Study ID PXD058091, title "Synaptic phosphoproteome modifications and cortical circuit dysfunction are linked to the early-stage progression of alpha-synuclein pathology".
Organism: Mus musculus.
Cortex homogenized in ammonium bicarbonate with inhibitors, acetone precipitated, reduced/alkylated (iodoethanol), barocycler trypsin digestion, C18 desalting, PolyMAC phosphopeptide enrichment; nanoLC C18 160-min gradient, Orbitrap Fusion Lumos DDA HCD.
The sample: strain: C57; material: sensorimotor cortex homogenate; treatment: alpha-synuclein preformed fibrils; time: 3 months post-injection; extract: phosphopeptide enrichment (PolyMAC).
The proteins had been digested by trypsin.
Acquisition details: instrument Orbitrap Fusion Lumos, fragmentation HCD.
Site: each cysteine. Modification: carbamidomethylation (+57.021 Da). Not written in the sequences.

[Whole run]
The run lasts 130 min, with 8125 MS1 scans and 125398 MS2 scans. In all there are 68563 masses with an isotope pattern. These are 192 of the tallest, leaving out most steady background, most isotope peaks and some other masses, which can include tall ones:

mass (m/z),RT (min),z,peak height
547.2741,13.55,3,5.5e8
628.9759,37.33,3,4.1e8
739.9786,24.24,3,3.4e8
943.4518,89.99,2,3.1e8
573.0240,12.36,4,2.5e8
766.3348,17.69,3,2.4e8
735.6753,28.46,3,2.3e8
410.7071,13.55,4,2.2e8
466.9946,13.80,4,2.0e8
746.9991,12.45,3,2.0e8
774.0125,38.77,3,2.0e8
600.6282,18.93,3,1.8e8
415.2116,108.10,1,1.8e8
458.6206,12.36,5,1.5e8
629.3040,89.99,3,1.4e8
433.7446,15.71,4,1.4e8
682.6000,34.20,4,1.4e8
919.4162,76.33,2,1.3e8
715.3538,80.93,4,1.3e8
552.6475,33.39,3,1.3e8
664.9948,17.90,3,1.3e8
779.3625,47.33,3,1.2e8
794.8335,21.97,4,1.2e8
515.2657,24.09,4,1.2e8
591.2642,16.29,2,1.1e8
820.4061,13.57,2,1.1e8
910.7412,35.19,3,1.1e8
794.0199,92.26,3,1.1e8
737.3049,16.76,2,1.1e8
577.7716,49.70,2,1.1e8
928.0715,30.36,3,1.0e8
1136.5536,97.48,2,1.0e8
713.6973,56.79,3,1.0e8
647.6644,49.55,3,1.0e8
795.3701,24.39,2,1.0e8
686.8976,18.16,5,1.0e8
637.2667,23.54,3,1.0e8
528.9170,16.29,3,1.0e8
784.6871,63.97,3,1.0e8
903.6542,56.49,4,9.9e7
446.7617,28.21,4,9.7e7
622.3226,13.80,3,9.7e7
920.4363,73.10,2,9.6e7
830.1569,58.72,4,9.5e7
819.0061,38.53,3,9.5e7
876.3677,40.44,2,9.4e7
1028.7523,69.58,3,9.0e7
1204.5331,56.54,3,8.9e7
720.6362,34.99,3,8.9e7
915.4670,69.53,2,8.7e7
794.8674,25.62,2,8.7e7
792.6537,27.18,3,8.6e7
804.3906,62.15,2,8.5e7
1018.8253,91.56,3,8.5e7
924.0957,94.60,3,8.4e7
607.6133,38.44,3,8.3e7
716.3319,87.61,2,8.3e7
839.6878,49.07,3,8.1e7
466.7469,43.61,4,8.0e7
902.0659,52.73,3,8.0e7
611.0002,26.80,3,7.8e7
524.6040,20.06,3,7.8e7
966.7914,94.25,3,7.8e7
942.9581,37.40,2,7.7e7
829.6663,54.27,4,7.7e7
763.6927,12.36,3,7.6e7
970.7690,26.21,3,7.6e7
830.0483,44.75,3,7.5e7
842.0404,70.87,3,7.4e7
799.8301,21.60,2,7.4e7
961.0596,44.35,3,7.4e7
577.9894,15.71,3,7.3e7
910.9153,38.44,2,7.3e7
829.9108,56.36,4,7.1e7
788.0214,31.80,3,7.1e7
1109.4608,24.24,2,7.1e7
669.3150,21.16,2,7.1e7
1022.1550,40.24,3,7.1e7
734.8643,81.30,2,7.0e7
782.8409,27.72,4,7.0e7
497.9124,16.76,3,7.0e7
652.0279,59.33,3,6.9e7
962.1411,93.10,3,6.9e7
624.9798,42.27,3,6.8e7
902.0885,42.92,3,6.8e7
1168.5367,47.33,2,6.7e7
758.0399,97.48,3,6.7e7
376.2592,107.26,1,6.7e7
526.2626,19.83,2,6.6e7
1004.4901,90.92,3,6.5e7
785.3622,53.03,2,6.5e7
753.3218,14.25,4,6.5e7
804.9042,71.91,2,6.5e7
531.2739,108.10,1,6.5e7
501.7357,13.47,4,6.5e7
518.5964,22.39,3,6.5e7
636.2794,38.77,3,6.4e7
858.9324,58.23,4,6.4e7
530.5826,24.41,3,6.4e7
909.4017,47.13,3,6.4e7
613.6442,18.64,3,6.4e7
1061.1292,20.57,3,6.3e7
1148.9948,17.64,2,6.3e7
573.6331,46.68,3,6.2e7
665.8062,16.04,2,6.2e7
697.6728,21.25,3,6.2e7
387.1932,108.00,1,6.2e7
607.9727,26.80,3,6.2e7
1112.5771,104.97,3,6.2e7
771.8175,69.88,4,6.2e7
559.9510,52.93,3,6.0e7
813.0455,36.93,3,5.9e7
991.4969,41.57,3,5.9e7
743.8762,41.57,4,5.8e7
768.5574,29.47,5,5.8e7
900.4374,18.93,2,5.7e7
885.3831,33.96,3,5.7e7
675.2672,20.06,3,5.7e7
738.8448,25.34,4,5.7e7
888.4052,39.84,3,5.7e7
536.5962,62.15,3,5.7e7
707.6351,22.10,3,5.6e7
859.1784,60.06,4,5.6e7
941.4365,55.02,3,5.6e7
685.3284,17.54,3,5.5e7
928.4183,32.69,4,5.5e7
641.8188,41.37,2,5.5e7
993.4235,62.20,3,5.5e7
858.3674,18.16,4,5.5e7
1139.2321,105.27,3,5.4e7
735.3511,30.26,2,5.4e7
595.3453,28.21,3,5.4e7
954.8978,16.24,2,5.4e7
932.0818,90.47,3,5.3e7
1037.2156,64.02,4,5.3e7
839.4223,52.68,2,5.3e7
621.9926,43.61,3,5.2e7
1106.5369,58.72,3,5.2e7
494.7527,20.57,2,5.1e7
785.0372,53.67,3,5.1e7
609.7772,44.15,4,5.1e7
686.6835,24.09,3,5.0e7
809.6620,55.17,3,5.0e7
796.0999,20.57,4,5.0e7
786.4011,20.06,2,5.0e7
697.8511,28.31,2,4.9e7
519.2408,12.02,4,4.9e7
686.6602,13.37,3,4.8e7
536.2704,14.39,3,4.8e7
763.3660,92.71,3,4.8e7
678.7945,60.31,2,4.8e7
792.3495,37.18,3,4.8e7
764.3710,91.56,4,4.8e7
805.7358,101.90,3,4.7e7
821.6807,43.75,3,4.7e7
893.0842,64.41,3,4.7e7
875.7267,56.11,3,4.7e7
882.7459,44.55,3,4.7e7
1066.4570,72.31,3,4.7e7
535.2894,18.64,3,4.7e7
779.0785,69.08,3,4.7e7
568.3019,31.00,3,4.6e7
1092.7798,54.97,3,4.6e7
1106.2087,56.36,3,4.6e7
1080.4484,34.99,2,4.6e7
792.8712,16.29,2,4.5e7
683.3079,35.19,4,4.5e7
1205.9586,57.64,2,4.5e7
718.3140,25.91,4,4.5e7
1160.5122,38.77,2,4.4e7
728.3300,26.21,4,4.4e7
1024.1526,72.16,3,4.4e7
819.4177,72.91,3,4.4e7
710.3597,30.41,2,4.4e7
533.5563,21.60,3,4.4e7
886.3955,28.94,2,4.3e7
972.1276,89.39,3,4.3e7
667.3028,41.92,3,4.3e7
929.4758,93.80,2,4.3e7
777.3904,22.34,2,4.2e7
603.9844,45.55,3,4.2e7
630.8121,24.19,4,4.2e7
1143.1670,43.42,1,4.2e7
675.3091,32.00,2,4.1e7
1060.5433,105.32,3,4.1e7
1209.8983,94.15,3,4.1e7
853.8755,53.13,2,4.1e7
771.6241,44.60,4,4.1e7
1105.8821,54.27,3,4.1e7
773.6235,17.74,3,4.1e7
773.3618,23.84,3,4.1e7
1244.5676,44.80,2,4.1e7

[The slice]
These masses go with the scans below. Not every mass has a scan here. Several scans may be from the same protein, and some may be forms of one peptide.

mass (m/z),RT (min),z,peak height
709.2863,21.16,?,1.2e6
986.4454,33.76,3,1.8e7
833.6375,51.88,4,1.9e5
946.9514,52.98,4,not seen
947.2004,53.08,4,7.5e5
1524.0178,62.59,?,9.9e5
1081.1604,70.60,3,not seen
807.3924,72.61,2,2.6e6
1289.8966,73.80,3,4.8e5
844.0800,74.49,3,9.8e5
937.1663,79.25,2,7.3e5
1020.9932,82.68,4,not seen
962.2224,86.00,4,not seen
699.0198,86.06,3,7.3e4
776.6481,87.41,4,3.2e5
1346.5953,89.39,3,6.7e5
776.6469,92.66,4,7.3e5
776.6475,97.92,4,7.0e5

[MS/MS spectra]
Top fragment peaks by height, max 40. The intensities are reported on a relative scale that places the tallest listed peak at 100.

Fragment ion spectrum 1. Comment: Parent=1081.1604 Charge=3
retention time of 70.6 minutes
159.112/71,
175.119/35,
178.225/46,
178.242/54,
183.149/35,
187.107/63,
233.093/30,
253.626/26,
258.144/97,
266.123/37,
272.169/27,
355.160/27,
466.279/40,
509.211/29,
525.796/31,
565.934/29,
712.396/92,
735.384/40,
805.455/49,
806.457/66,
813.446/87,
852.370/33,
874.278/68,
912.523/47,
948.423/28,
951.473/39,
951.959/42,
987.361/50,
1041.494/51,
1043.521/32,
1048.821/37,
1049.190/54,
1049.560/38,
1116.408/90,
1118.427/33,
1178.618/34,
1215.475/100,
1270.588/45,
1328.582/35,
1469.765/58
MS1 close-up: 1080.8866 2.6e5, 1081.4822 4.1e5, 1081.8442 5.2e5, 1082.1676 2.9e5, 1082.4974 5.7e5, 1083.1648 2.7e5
Fragment matches: 466.28 y_3 +YRK, 805.46 y_6 +PEL, 266.12 b_2 +HQ, 874.28 b_7, 987.36 b_8 +I, 1116.41 b_9 +E, 1215.48 b_10 +V, 1328.58 b_11 +L, 1469.77 y_12-H3PO4, 735.38 y_12-H3PO4^2
Assignment: HQMSCDDIEVLSTGTPLQQES[Phospho]PELYRK 90%
Source protein: Junctophilin-3 (Jph3, Q9ET77)

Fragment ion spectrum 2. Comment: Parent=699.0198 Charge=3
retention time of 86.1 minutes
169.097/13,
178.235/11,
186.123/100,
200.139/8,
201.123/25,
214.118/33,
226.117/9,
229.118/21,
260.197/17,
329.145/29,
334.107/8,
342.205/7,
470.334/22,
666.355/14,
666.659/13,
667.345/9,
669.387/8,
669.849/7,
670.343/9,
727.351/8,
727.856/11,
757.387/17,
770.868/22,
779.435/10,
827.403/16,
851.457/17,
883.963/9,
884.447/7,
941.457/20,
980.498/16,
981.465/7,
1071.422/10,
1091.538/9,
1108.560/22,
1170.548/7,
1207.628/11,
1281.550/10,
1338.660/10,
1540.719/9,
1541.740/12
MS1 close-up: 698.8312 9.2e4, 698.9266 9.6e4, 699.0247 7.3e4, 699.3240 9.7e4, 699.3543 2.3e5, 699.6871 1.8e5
Fragment matches: 260.20 y_2 +LK, 470.33 y_4 +PI, 851.46 y_7 +HDE, 980.50 y_8 +E, 1108.56 y_9 +Q, 1207.63 y_10 +V, 1338.66 y_11 +M, 669.85 y_11^2, 727.35 y_12^2 +D, 1540.72 y_13 +S, 770.87 y_13^2, 827.40 y_14^2 +L, 883.96 y_15^2 +L, 941.46 y_16^2 +D, 214.12 b_2 +NV, 329.15 b_3 +D, 757.39 b_7, 1091.54 y_9-NH3, 186.12 a_2, 201.12 int(LS), 229.12 int(DL), 334.11 int(SDM), 727.86 y_12^2 isotope
Assignment: NVDLLSDMVQEHDEPILK 99%
Source protein: Nucleosome assembly protein 1-like 1 (Nap1l1, P28656)

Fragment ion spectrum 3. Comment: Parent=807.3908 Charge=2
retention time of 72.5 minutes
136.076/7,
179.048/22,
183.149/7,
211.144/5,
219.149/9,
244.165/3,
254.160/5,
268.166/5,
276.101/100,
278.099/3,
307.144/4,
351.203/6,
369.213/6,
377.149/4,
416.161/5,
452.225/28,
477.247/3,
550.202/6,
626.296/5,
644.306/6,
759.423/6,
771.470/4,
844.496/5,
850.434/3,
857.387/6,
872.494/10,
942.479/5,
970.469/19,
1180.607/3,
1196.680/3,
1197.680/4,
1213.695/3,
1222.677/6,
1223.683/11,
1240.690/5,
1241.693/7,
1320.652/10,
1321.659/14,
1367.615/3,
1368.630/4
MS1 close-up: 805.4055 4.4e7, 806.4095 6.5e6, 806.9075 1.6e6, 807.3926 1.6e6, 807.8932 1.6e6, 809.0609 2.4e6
Fragment matches: 179.05 y_1 +C, 276.10 y_2 +P, 377.15 y_3 +T, 644.31 y_6 +PLG, 254.16 b_2 +PR, 550.20 b_4 +ES[Phospho], 857.39 b_7 +PPL, 970.47 b_8 +L, 1180.61 b_10 +PL, 416.16 y_4-H2O, 626.30 y_6-H2O, 452.23 b_4-H3PO4, 759.42 b_7-H3PO4, 872.49 b_8-H3PO4, 1240.69 b_12-H3PO4, 1320.65 b_12-H2O, 1321.66 b_12-NH3, 942.48 a_8, 183.15 int(PL-CO), 211.14 int(PL), 268.17 int(PLG), 369.21 int(PLGT)
Assignment: PRES[Phospho]PPLLPLGTPC 99%
Source protein: G-protein coupled receptor 37-like 1 (Gpr37l1, Q99JG2)

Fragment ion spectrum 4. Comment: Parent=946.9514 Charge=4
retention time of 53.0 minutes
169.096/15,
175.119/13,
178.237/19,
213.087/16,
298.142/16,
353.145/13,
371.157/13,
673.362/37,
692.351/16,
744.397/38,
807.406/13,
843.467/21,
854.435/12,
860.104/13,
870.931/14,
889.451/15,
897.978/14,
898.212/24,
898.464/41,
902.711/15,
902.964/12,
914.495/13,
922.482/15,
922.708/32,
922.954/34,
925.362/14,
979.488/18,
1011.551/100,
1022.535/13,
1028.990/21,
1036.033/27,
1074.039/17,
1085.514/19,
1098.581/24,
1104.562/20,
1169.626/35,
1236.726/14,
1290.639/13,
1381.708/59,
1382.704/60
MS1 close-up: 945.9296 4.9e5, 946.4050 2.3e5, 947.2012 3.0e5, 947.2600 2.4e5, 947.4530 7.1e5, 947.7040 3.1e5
Fragment matches: 175.12 y_1 +R, 673.36 y_7, 744.40 y_8 +A, 843.47 y_9 +V, 914.50 y_10 +A, 1011.55 y_11 +P, 1098.58 y_12 +S, 1169.63 y_13 +A, 1381.71 y_15 +PD, 371.16 int(PDAS), 1382.70 y_15 isotope
Assignment: S[Phospho]PLRTS[Phospho]INSLRSEHTNGAALHPDASPAVAGSPAVSR at M+1 15%; else S[Phospho]PLRTSINSLRS[Phospho]EHTNGAALHPDASPAVAGSPAVSR at M+1 15%; else S[Phospho]PLRTSINS[Phospho]LRSEHTNGAALHPDASPAVAGSPAVSR at M+1 15%; else S[Phospho]PLRTSINSLRSEHT[Phospho]NGAALHPDASPAVAGSPAVSR at M+1 10%
The doubt is over which residue is modified.
Source protein: Junctophilin-3 (Jph3, Q9ET77), if the peptide is right

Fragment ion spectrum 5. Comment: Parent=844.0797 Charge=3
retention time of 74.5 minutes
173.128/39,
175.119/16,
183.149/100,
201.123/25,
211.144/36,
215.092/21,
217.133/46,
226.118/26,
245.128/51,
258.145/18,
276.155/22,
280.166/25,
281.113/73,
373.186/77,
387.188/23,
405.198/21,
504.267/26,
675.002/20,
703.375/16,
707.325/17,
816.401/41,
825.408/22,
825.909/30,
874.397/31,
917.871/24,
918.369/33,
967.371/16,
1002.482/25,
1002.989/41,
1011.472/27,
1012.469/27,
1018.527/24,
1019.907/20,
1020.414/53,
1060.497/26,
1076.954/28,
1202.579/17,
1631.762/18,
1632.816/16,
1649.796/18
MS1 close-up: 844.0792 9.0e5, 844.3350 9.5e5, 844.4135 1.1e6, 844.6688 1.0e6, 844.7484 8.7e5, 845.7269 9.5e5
Fragment matches: 276.16 y_2 +EK, 405.20 y_3 +E, 504.27 y_4 +V, 1011.47 y_8, 874.40 y_15^2, 1060.50 y_18^2 +PFQ, 201.12 b_2 +VT, 258.15 y_2-H2O, 387.19 y_3-H2O, 1649.80 y_15-H3PO4, 825.41 y_15-H3PO4^2, 280.17 b_3-H2O, 173.13 a_2, 373.19 int(PFQ), 825.91 y_15-H3PO4^2 isotope, 1012.47 y_8 isotope
Assignment: VTPLPFQPQASSHET[Phospho]LNVVEEK 85%
Source protein: Band 4.1-like protein 2 (Epb41l2, O70318)

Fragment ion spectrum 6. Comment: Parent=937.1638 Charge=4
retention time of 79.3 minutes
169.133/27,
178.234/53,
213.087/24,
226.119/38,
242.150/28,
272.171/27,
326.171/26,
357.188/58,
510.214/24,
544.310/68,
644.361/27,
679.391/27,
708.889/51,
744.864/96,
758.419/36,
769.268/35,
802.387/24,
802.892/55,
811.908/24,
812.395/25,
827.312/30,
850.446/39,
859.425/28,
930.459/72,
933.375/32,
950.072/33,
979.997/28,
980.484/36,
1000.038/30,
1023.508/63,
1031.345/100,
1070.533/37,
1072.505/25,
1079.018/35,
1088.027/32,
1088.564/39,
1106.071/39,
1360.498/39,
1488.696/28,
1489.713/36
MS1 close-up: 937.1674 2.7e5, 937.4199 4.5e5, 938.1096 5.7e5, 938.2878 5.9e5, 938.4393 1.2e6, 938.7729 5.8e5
Fragment matches: 272.17 y_2 +PR, 544.31 y_9^2, 644.36 y_11^2 +TV, 708.89 y_12^2 +E, 758.42 y_13^2 +V, 1072.51 y_18^2, 1488.70 y_25^2, 1031.35 b_9, 1360.50 b_12 +ISE, 850.45 y_15-H3PO4^2, 930.46 y_16-H3PO4^2, 980.00 y_17-H3PO4^2, 1023.51 y_18-H3PO4^2, 933.38 b_9-H3PO4, 226.12 int(PQ), 242.15 int(IQ)
Assignment: RGS[Phospho]DASDFDISEIQSVCS[Phospho]DVETVPQTHRPVPR at M+1 50%; else RGSDAS[Phospho]DFDISEIQSVCS[Phospho]DVETVPQTHRPVPR at M+1 40%
The doubt is over which residue is modified.
Source protein: Dystonin (Dst, Q91ZU6)

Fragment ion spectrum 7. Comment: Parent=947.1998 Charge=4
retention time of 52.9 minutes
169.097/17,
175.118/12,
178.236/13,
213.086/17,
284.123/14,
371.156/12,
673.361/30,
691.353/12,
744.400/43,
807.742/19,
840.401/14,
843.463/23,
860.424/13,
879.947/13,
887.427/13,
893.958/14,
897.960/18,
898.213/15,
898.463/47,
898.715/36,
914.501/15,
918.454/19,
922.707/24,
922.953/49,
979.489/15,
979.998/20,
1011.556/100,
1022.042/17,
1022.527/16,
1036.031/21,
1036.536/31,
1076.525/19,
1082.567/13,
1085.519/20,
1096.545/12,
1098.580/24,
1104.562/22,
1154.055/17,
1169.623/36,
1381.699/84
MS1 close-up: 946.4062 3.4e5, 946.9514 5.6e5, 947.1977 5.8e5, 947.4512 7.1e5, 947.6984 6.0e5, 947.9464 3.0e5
Fragment matches: 175.12 y_1 +R, 673.36 y_7, 744.40 y_8 +A, 843.46 y_9 +V, 914.50 y_10 +A, 1011.56 y_11 +P, 1098.58 y_12 +S, 1169.62 y_13 +A, 1381.70 y_15 +PD, 691.35 y_15^2, 284.12 int(PDA), 371.16 int(PDAS)
Assignment: SPLRT[Phospho]SINSLRS[Phospho]EHTN[Deamidated]GAALHPDASPAVAGSPAVSR at M+1 15%; else S[Phospho]PLRTS[Phospho]INSLRSEHTNGAALHPDASPAVAGSPAVSR at M+2 15%; else S[Phospho]PLRTSINSLRS[Phospho]EHTNGAALHPDASPAVAGSPAVSR at M+2 15%; else S[Phospho]PLRTSINS[Phospho]LRSEHTNGAALHPDASPAVAGSPAVSR at M+2 10%
Source protein: Junctophilin-3 (Jph3, Q9ET77), if the peptide is right

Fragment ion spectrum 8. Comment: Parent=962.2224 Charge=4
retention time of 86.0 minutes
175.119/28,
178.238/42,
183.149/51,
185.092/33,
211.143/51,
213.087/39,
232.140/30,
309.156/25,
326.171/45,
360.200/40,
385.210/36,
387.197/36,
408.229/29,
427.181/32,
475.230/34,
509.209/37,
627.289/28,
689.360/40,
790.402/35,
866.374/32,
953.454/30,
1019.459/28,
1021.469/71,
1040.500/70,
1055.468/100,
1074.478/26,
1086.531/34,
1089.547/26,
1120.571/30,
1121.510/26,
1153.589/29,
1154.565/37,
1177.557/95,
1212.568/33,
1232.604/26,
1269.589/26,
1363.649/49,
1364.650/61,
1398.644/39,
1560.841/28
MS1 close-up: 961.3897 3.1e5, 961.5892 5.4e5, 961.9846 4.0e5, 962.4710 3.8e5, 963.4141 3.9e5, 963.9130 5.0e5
Fragment matches: 175.12 y_1 +R, 232.14 y_2 +G, 475.23 y_4 +QD, 689.36 y_6 +TI, 790.40 y_7 +T, 953.45 y_8 +Y, 1040.50 y_9 +S, 1153.59 y_10 +I, 866.37 b_8, 1232.60 b_12, 1021.47 b_20^2, 387.20 y_7-NH3^2, 309.16 int(PGPG)
Assignment: VSRS[Phospho]LDGAPIGVVDQSPPGEGSVPGPGVISYTTIQDGR at M+1 45%; else VS[Phospho]RSLDGAPIGVVDQSPPGEGSVPGPGVISYTTIQDGR at M+1 40%; else VS[Phospho]RSLDGAPIGVVDQ[Deamidated]SPPGEGSVPGPGVISYTTIQDGR 5%
Source protein: Band 4.1-like protein 2 (Epb41l2, O70318)

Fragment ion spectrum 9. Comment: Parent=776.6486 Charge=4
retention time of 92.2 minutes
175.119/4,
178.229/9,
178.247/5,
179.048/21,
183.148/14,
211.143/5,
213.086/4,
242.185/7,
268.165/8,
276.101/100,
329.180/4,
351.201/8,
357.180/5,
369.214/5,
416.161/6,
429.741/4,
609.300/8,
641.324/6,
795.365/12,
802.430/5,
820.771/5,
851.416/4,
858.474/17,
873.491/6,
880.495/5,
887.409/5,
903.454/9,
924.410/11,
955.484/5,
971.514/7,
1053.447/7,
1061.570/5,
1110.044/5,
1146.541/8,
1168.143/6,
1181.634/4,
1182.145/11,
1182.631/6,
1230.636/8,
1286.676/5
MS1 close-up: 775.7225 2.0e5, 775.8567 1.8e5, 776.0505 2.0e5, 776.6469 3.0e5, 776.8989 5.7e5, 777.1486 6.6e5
Fragment matches: 179.05 y_1 +C, 276.10 y_2 +P, 242.19 b_2 +LK, 802.43 b_8, 1230.64 b_21^2, 416.16 y_4-H2O, 971.51 b_17-H3PO4^2, 183.15 int(PL-CO), 211.14 int(PL), 268.17 int(PLG), 329.18 int(KAE), 369.21 int(PLGT)
Assignment: LKAEVSSSIYFHKPRES[Phospho]PPLLPLGTPC 45%; else LKAEVSSSIY[Phospho]FHKPRESPPLLPLGTPC 5%
The doubt is over which residue is modified.
Source protein: G-protein coupled receptor 37-like 1 (Gpr37l1, Q99JG2), if the peptide is right
Apparently also in the isolation window: AFVHWYVGEGMEEGEFSEAR [z=3] - 175.12 y_1, 609.30 y_5, 795.37 y_7, 903.45 b_7, 924.41 y_8, 1053.45 y_9, 1146.54 b_10

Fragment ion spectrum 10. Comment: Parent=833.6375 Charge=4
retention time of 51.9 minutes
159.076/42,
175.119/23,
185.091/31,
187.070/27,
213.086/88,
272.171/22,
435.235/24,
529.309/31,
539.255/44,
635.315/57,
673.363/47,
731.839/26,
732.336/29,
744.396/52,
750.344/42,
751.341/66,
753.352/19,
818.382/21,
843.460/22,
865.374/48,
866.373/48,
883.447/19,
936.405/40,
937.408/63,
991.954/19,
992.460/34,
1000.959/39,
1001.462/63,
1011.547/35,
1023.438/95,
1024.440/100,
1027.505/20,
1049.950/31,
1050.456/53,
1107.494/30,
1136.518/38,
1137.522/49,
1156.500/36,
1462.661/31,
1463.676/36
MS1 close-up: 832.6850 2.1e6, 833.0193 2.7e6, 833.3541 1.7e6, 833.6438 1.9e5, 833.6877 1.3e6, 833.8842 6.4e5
Fragment matches: 175.12 y_1 +R, 529.31 y_5, 673.36 y_7 +GS, 744.40 y_8 +A, 843.46 y_9 +V, 1011.55 y_11 +PA, 1050.46 b_9-H3PO4
Assignment: T[Phospho]S[Phospho]INSLRSEHTNGAALHPDASPAVAGSPAVSR at M+1 10%; else T[Phospho]SINS[Phospho]LRSEHTNGAALHPDASPAVAGSPAVSR at M+1 10%; else TS[Phospho]INS[Phospho]LRSEHTNGAALHPDASPAVAGSPAVSR at M+1 5%; else T[Phospho]SINSLRS[Phospho]EHTNGAALHPDASPAVAGSPAVSR at M+1 5%
The doubt is over which residue is modified.
Source protein: Junctophilin-3 (Jph3, Q9ET77), if the peptide is right

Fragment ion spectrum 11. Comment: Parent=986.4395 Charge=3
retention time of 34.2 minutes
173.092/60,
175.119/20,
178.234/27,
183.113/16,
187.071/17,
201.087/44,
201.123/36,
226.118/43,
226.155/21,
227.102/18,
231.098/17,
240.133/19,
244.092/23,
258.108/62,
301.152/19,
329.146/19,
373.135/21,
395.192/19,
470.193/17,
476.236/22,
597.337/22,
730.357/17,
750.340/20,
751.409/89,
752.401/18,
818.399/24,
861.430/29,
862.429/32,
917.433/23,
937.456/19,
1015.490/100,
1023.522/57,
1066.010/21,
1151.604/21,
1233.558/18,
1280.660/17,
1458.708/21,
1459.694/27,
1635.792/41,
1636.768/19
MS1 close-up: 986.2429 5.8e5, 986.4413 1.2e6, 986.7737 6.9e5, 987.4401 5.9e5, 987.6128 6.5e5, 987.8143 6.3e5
Fragment matches: 175.12 y_1 +R, 597.34 y_5, 751.41 y_7 +PG, 1023.52 y_10 +GSQ, 1151.60 y_11 +K, 1280.66 y_12 +E, 1635.79 y_15 +PEE, 818.40 y_15^2, 917.43 y_17-H3PO4^2, 1015.49 y_19-H3PO4^2, 1066.01 y_20-H3PO4^2, 201.12 a_2, 226.12 int(QP), 227.10 int(EP), 244.09 int(EN), 258.11 int(EQ), 373.14 int(ENE)
Assignment: EVENEQTPVS[Phospho]EPEEEKGSQPGPPVER 90%
Source protein: Band 4.1-like protein 2 (Epb41l2, O70318)

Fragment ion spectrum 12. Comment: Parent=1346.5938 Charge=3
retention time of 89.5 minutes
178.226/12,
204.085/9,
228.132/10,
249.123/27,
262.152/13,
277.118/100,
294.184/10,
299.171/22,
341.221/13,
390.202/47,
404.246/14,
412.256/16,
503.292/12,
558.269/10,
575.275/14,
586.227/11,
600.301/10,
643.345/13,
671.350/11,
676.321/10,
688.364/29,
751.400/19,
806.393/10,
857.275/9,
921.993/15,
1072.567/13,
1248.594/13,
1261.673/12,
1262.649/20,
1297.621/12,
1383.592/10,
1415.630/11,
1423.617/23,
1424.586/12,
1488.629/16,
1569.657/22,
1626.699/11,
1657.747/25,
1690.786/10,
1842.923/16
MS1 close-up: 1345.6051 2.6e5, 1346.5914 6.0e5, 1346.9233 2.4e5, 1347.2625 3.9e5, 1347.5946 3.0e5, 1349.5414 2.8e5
Fragment matches: 404.25 y_3 +KEK, 277.12 b_2 +FE, 390.20 b_3 +I, 503.29 b_4 +I, 688.36 b_6 +NA, 1657.75 y_14-H3PO4, 1423.62 y_23-H3PO4^2, 1569.66 y_25-H3PO4^2, 600.30 b_5-NH3, 249.12 a_2, 228.13 int(IN), 299.17 int(INA), 341.22 int(IIN), 412.26 int(IINA)
Assignment: FEIINAIYEPTEEECEWKPDEEDEVS[Phospho]EELKEK at M+1 90%
Source protein: Nucleosome assembly protein 1-like 1 (Nap1l1, P28656)

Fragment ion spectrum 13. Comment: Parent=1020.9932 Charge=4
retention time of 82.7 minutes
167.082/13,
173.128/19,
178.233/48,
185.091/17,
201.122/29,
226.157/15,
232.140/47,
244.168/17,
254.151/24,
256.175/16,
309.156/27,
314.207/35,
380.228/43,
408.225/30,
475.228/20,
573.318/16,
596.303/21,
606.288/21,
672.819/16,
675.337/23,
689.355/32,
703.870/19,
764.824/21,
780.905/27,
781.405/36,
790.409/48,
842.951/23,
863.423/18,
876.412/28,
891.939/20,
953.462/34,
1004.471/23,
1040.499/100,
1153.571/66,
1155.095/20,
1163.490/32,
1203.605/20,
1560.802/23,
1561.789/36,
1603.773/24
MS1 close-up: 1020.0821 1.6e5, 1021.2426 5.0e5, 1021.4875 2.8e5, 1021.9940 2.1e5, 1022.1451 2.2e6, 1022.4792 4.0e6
Fragment matches: 232.14 y_2 +GR, 475.23 y_4 +QD, 689.36 y_6 +TI, 790.41 y_7 +T, 953.46 y_8 +Y, 1040.50 y_9 +S, 1153.57 y_10 +I, 703.87 y_13^2 +PGV, 1560.80 y_15 +PG, 780.91 y_15^2, 256.18 b_2 +RV, 876.41 b_7-H3PO4, 1004.47 b_9-H3PO4, 167.08 int(SP-H2O), 173.13 int(IS-CO), 185.09 int(SP), 201.12 int(IS), 254.15 int(VPG), 309.16 int(PGPG), 408.23 int(PGPGV), 781.41 y_15^2 isotope
Assignment: RVS[Phospho]RS[Phospho]LDGAPIGVVDQSPPGEGSVPGPGVISYTTIQDGR 45%; else RVS[Phospho]RSLDGAPIGVVDQS[Phospho]PPGEGSVPGPGVISYTTIQDGR 15%; else RVSRS[Phospho]LDGAPIGVVDQS[Phospho]PPGEGSVPGPGVISYTTIQDGR 15%; else RVSRSLDGAPIGVVDQS[Phospho]PPGEGS[Phospho]VPGPGVISYTTIQDGR 10%
The doubt is over which residue is modified.
Source protein: Band 4.1-like protein 2 (Epb41l2, O70318)

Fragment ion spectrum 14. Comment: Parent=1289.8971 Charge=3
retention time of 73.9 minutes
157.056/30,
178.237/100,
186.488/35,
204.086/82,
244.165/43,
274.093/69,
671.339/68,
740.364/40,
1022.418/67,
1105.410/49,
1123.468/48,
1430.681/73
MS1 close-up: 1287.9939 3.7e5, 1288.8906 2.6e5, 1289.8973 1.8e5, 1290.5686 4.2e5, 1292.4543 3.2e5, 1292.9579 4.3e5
Fragment matches: 244.17 y_2 +PK, 671.34 y_7, 1022.42 y_10 +PSS[Phospho], 1123.47 y_11 +T, 1430.68 b_13, 740.36 y_8-H3PO4
Assignment: LGCGVELIKDTEDPDDEGEGEDGLSITPSS[Phospho]PEGGSPK at M+1 55%
Source protein: Protein phosphatase 1 regulatory subunit 3F (Ppp1r3f, Q9JIG4), if the peptide is right

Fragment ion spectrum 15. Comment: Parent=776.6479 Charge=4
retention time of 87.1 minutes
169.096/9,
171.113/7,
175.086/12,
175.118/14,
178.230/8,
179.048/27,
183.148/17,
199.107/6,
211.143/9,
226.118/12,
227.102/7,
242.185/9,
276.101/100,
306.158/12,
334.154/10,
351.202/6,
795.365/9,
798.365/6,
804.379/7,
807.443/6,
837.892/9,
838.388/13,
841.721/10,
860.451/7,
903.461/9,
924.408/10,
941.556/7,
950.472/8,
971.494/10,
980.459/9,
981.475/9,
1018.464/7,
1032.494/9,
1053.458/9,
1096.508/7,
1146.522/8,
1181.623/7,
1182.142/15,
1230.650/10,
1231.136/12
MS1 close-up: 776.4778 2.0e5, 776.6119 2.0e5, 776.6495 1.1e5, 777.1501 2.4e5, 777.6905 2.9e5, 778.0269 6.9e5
Fragment matches: 179.05 y_1 +C, 276.10 y_2 +P, 242.19 b_2 +LK, 1230.65 b_21^2, 903.46 b_15-H2O^2
Assignment: LKAEVSSSIY[Phospho]FHKPRESPPLLPLGTPC 15%; else LKAEVSSSIYFHKPRES[Phospho]PPLLPLGTPC 15%; else LKAEVS[Phospho]SSIYFHKPRESPPLLPLGTPC 10%; else LKAEVSS[Phospho]SIYFHKPRESPPLLPLGTPC 10%
The doubt is over which residue is modified.
Source protein: G-protein coupled receptor 37-like 1 (Gpr37l1, Q99JG2), if the peptide is right

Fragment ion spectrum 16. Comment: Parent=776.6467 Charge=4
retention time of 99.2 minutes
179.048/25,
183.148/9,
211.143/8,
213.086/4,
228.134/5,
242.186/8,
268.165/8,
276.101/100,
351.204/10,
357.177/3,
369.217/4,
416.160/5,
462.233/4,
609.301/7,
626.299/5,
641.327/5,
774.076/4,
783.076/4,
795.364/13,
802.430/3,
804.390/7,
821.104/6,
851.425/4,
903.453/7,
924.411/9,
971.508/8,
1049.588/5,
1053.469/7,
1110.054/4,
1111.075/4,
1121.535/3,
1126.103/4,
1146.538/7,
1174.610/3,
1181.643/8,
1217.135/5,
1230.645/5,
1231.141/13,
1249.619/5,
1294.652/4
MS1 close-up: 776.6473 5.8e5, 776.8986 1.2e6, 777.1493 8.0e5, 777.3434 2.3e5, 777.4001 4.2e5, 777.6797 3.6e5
Fragment matches: 179.05 y_1 +C, 276.10 y_2 +P, 242.19 b_2 +LK, 802.43 b_8, 1230.65 b_21^2, 416.16 y_4-H2O, 626.30 y_6-H2O, 971.51 b_17-H3PO4^2, 1181.64 b_21-H3PO4^2, 183.15 int(PL-CO), 211.14 int(PL), 268.17 int(PLG), 1231.14 b_21^2 isotope
Assignment: LKAEVSSSIYFHKPRES[Phospho]PPLLPLGTPC 80%
Source protein: G-protein coupled receptor 37-like 1 (Gpr37l1, Q99JG2), if the peptide is right
Apparently also in the isolation window: AFVHWYVGEGMEEGEFSEAR [z=3] - 462.23 y_4, 609.30 y_5, 795.36 y_7, 903.45 b_7, 924.41 y_8, 1146.54 b_10

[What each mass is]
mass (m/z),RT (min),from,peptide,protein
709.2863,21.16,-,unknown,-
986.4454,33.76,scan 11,EVENEQTPVS[Phospho]EPEEEKGSQPGPPVER,Epb41l2
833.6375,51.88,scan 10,T[Phospho]S[Phospho]INSLRSEHTNGAALHPDASPAVAGSPAVSR at M+1 (only a guess),"Jph3, if the peptide is right"
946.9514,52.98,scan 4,S[Phospho]PLRTS[Phospho]INSLRSEHTNGAALHPDASPAVAGSPAVSR at M+1 (only a guess),"Jph3, if the peptide is right"
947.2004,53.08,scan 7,SPLRT[Phospho]SINSLRS[Phospho]EHTN[Deamidated]GAALHPDASPAVAGSPAVSR at M+1 (only a guess),"Jph3, if the peptide is right"
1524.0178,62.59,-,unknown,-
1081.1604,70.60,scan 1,HQMSCDDIEVLSTGTPLQQES[Phospho]PELYRK,Jph3
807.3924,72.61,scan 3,PRES[Phospho]PPLLPLGTPC,Gpr37l1
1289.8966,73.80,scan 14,LGCGVELIKDTEDPDDEGEGEDGLSITPSS[Phospho]PEGGSPK at M+1 (uncertain),"Ppp1r3f, if the peptide is right"
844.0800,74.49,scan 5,VTPLPFQPQASSHET[Phospho]LNVVEEK,Epb41l2
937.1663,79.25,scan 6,RGS[Phospho]DASDFDISEIQSVCS[Phospho]DVETVPQTHRPVPR at M+1 (site uncertain),Dst
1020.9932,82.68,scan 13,RVS[Phospho]RS[Phospho]LDGAPIGVVDQSPPGEGSVPGPGVISYTTIQDGR (site uncertain),Epb41l2
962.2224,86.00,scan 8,VSRS[Phospho]LDGAPIGVVDQSPPGEGSVPGPGVISYTTIQDGR at M+1 (modification uncertain),Epb41l2
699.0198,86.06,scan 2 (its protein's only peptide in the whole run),NVDLLSDMVQEHDEPILK,Nap1l1 (rests on one peptide)
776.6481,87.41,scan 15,LKAEVSSSIY[Phospho]FHKPRESPPLLPLGTPC (only a guess),"Gpr37l1, if the peptide is right"
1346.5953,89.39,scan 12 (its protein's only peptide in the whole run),FEIINAIYEPTEEECEWKPDEEDEVS[Phospho]EELKEK at M+1,Nap1l1 (rests on one peptide)
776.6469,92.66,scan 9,LKAEVSSSIYFHKPRES[Phospho]PPLLPLGTPC (only a guess),"Gpr37l1, if the peptide is right"
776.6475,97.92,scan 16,LKAEVSSSIYFHKPRES[Phospho]PPLLPLGTPC (uncertain),"Gpr37l1, if the peptide is right"

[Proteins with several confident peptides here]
- Scans 2 and 12: 2 peptides of Nucleosome assembly protein 1-like 1 (Nap1l1, P28656). These scans cover residues 118-149 and 177-194 of its 391 residues.
- Scans 5, 8, 11 and 13: 4 peptides of Band 4.1-like protein 2 (Epb41l2, O70318). These scans cover residues 29-54, 539-577 and 655-676 of its 988 residues.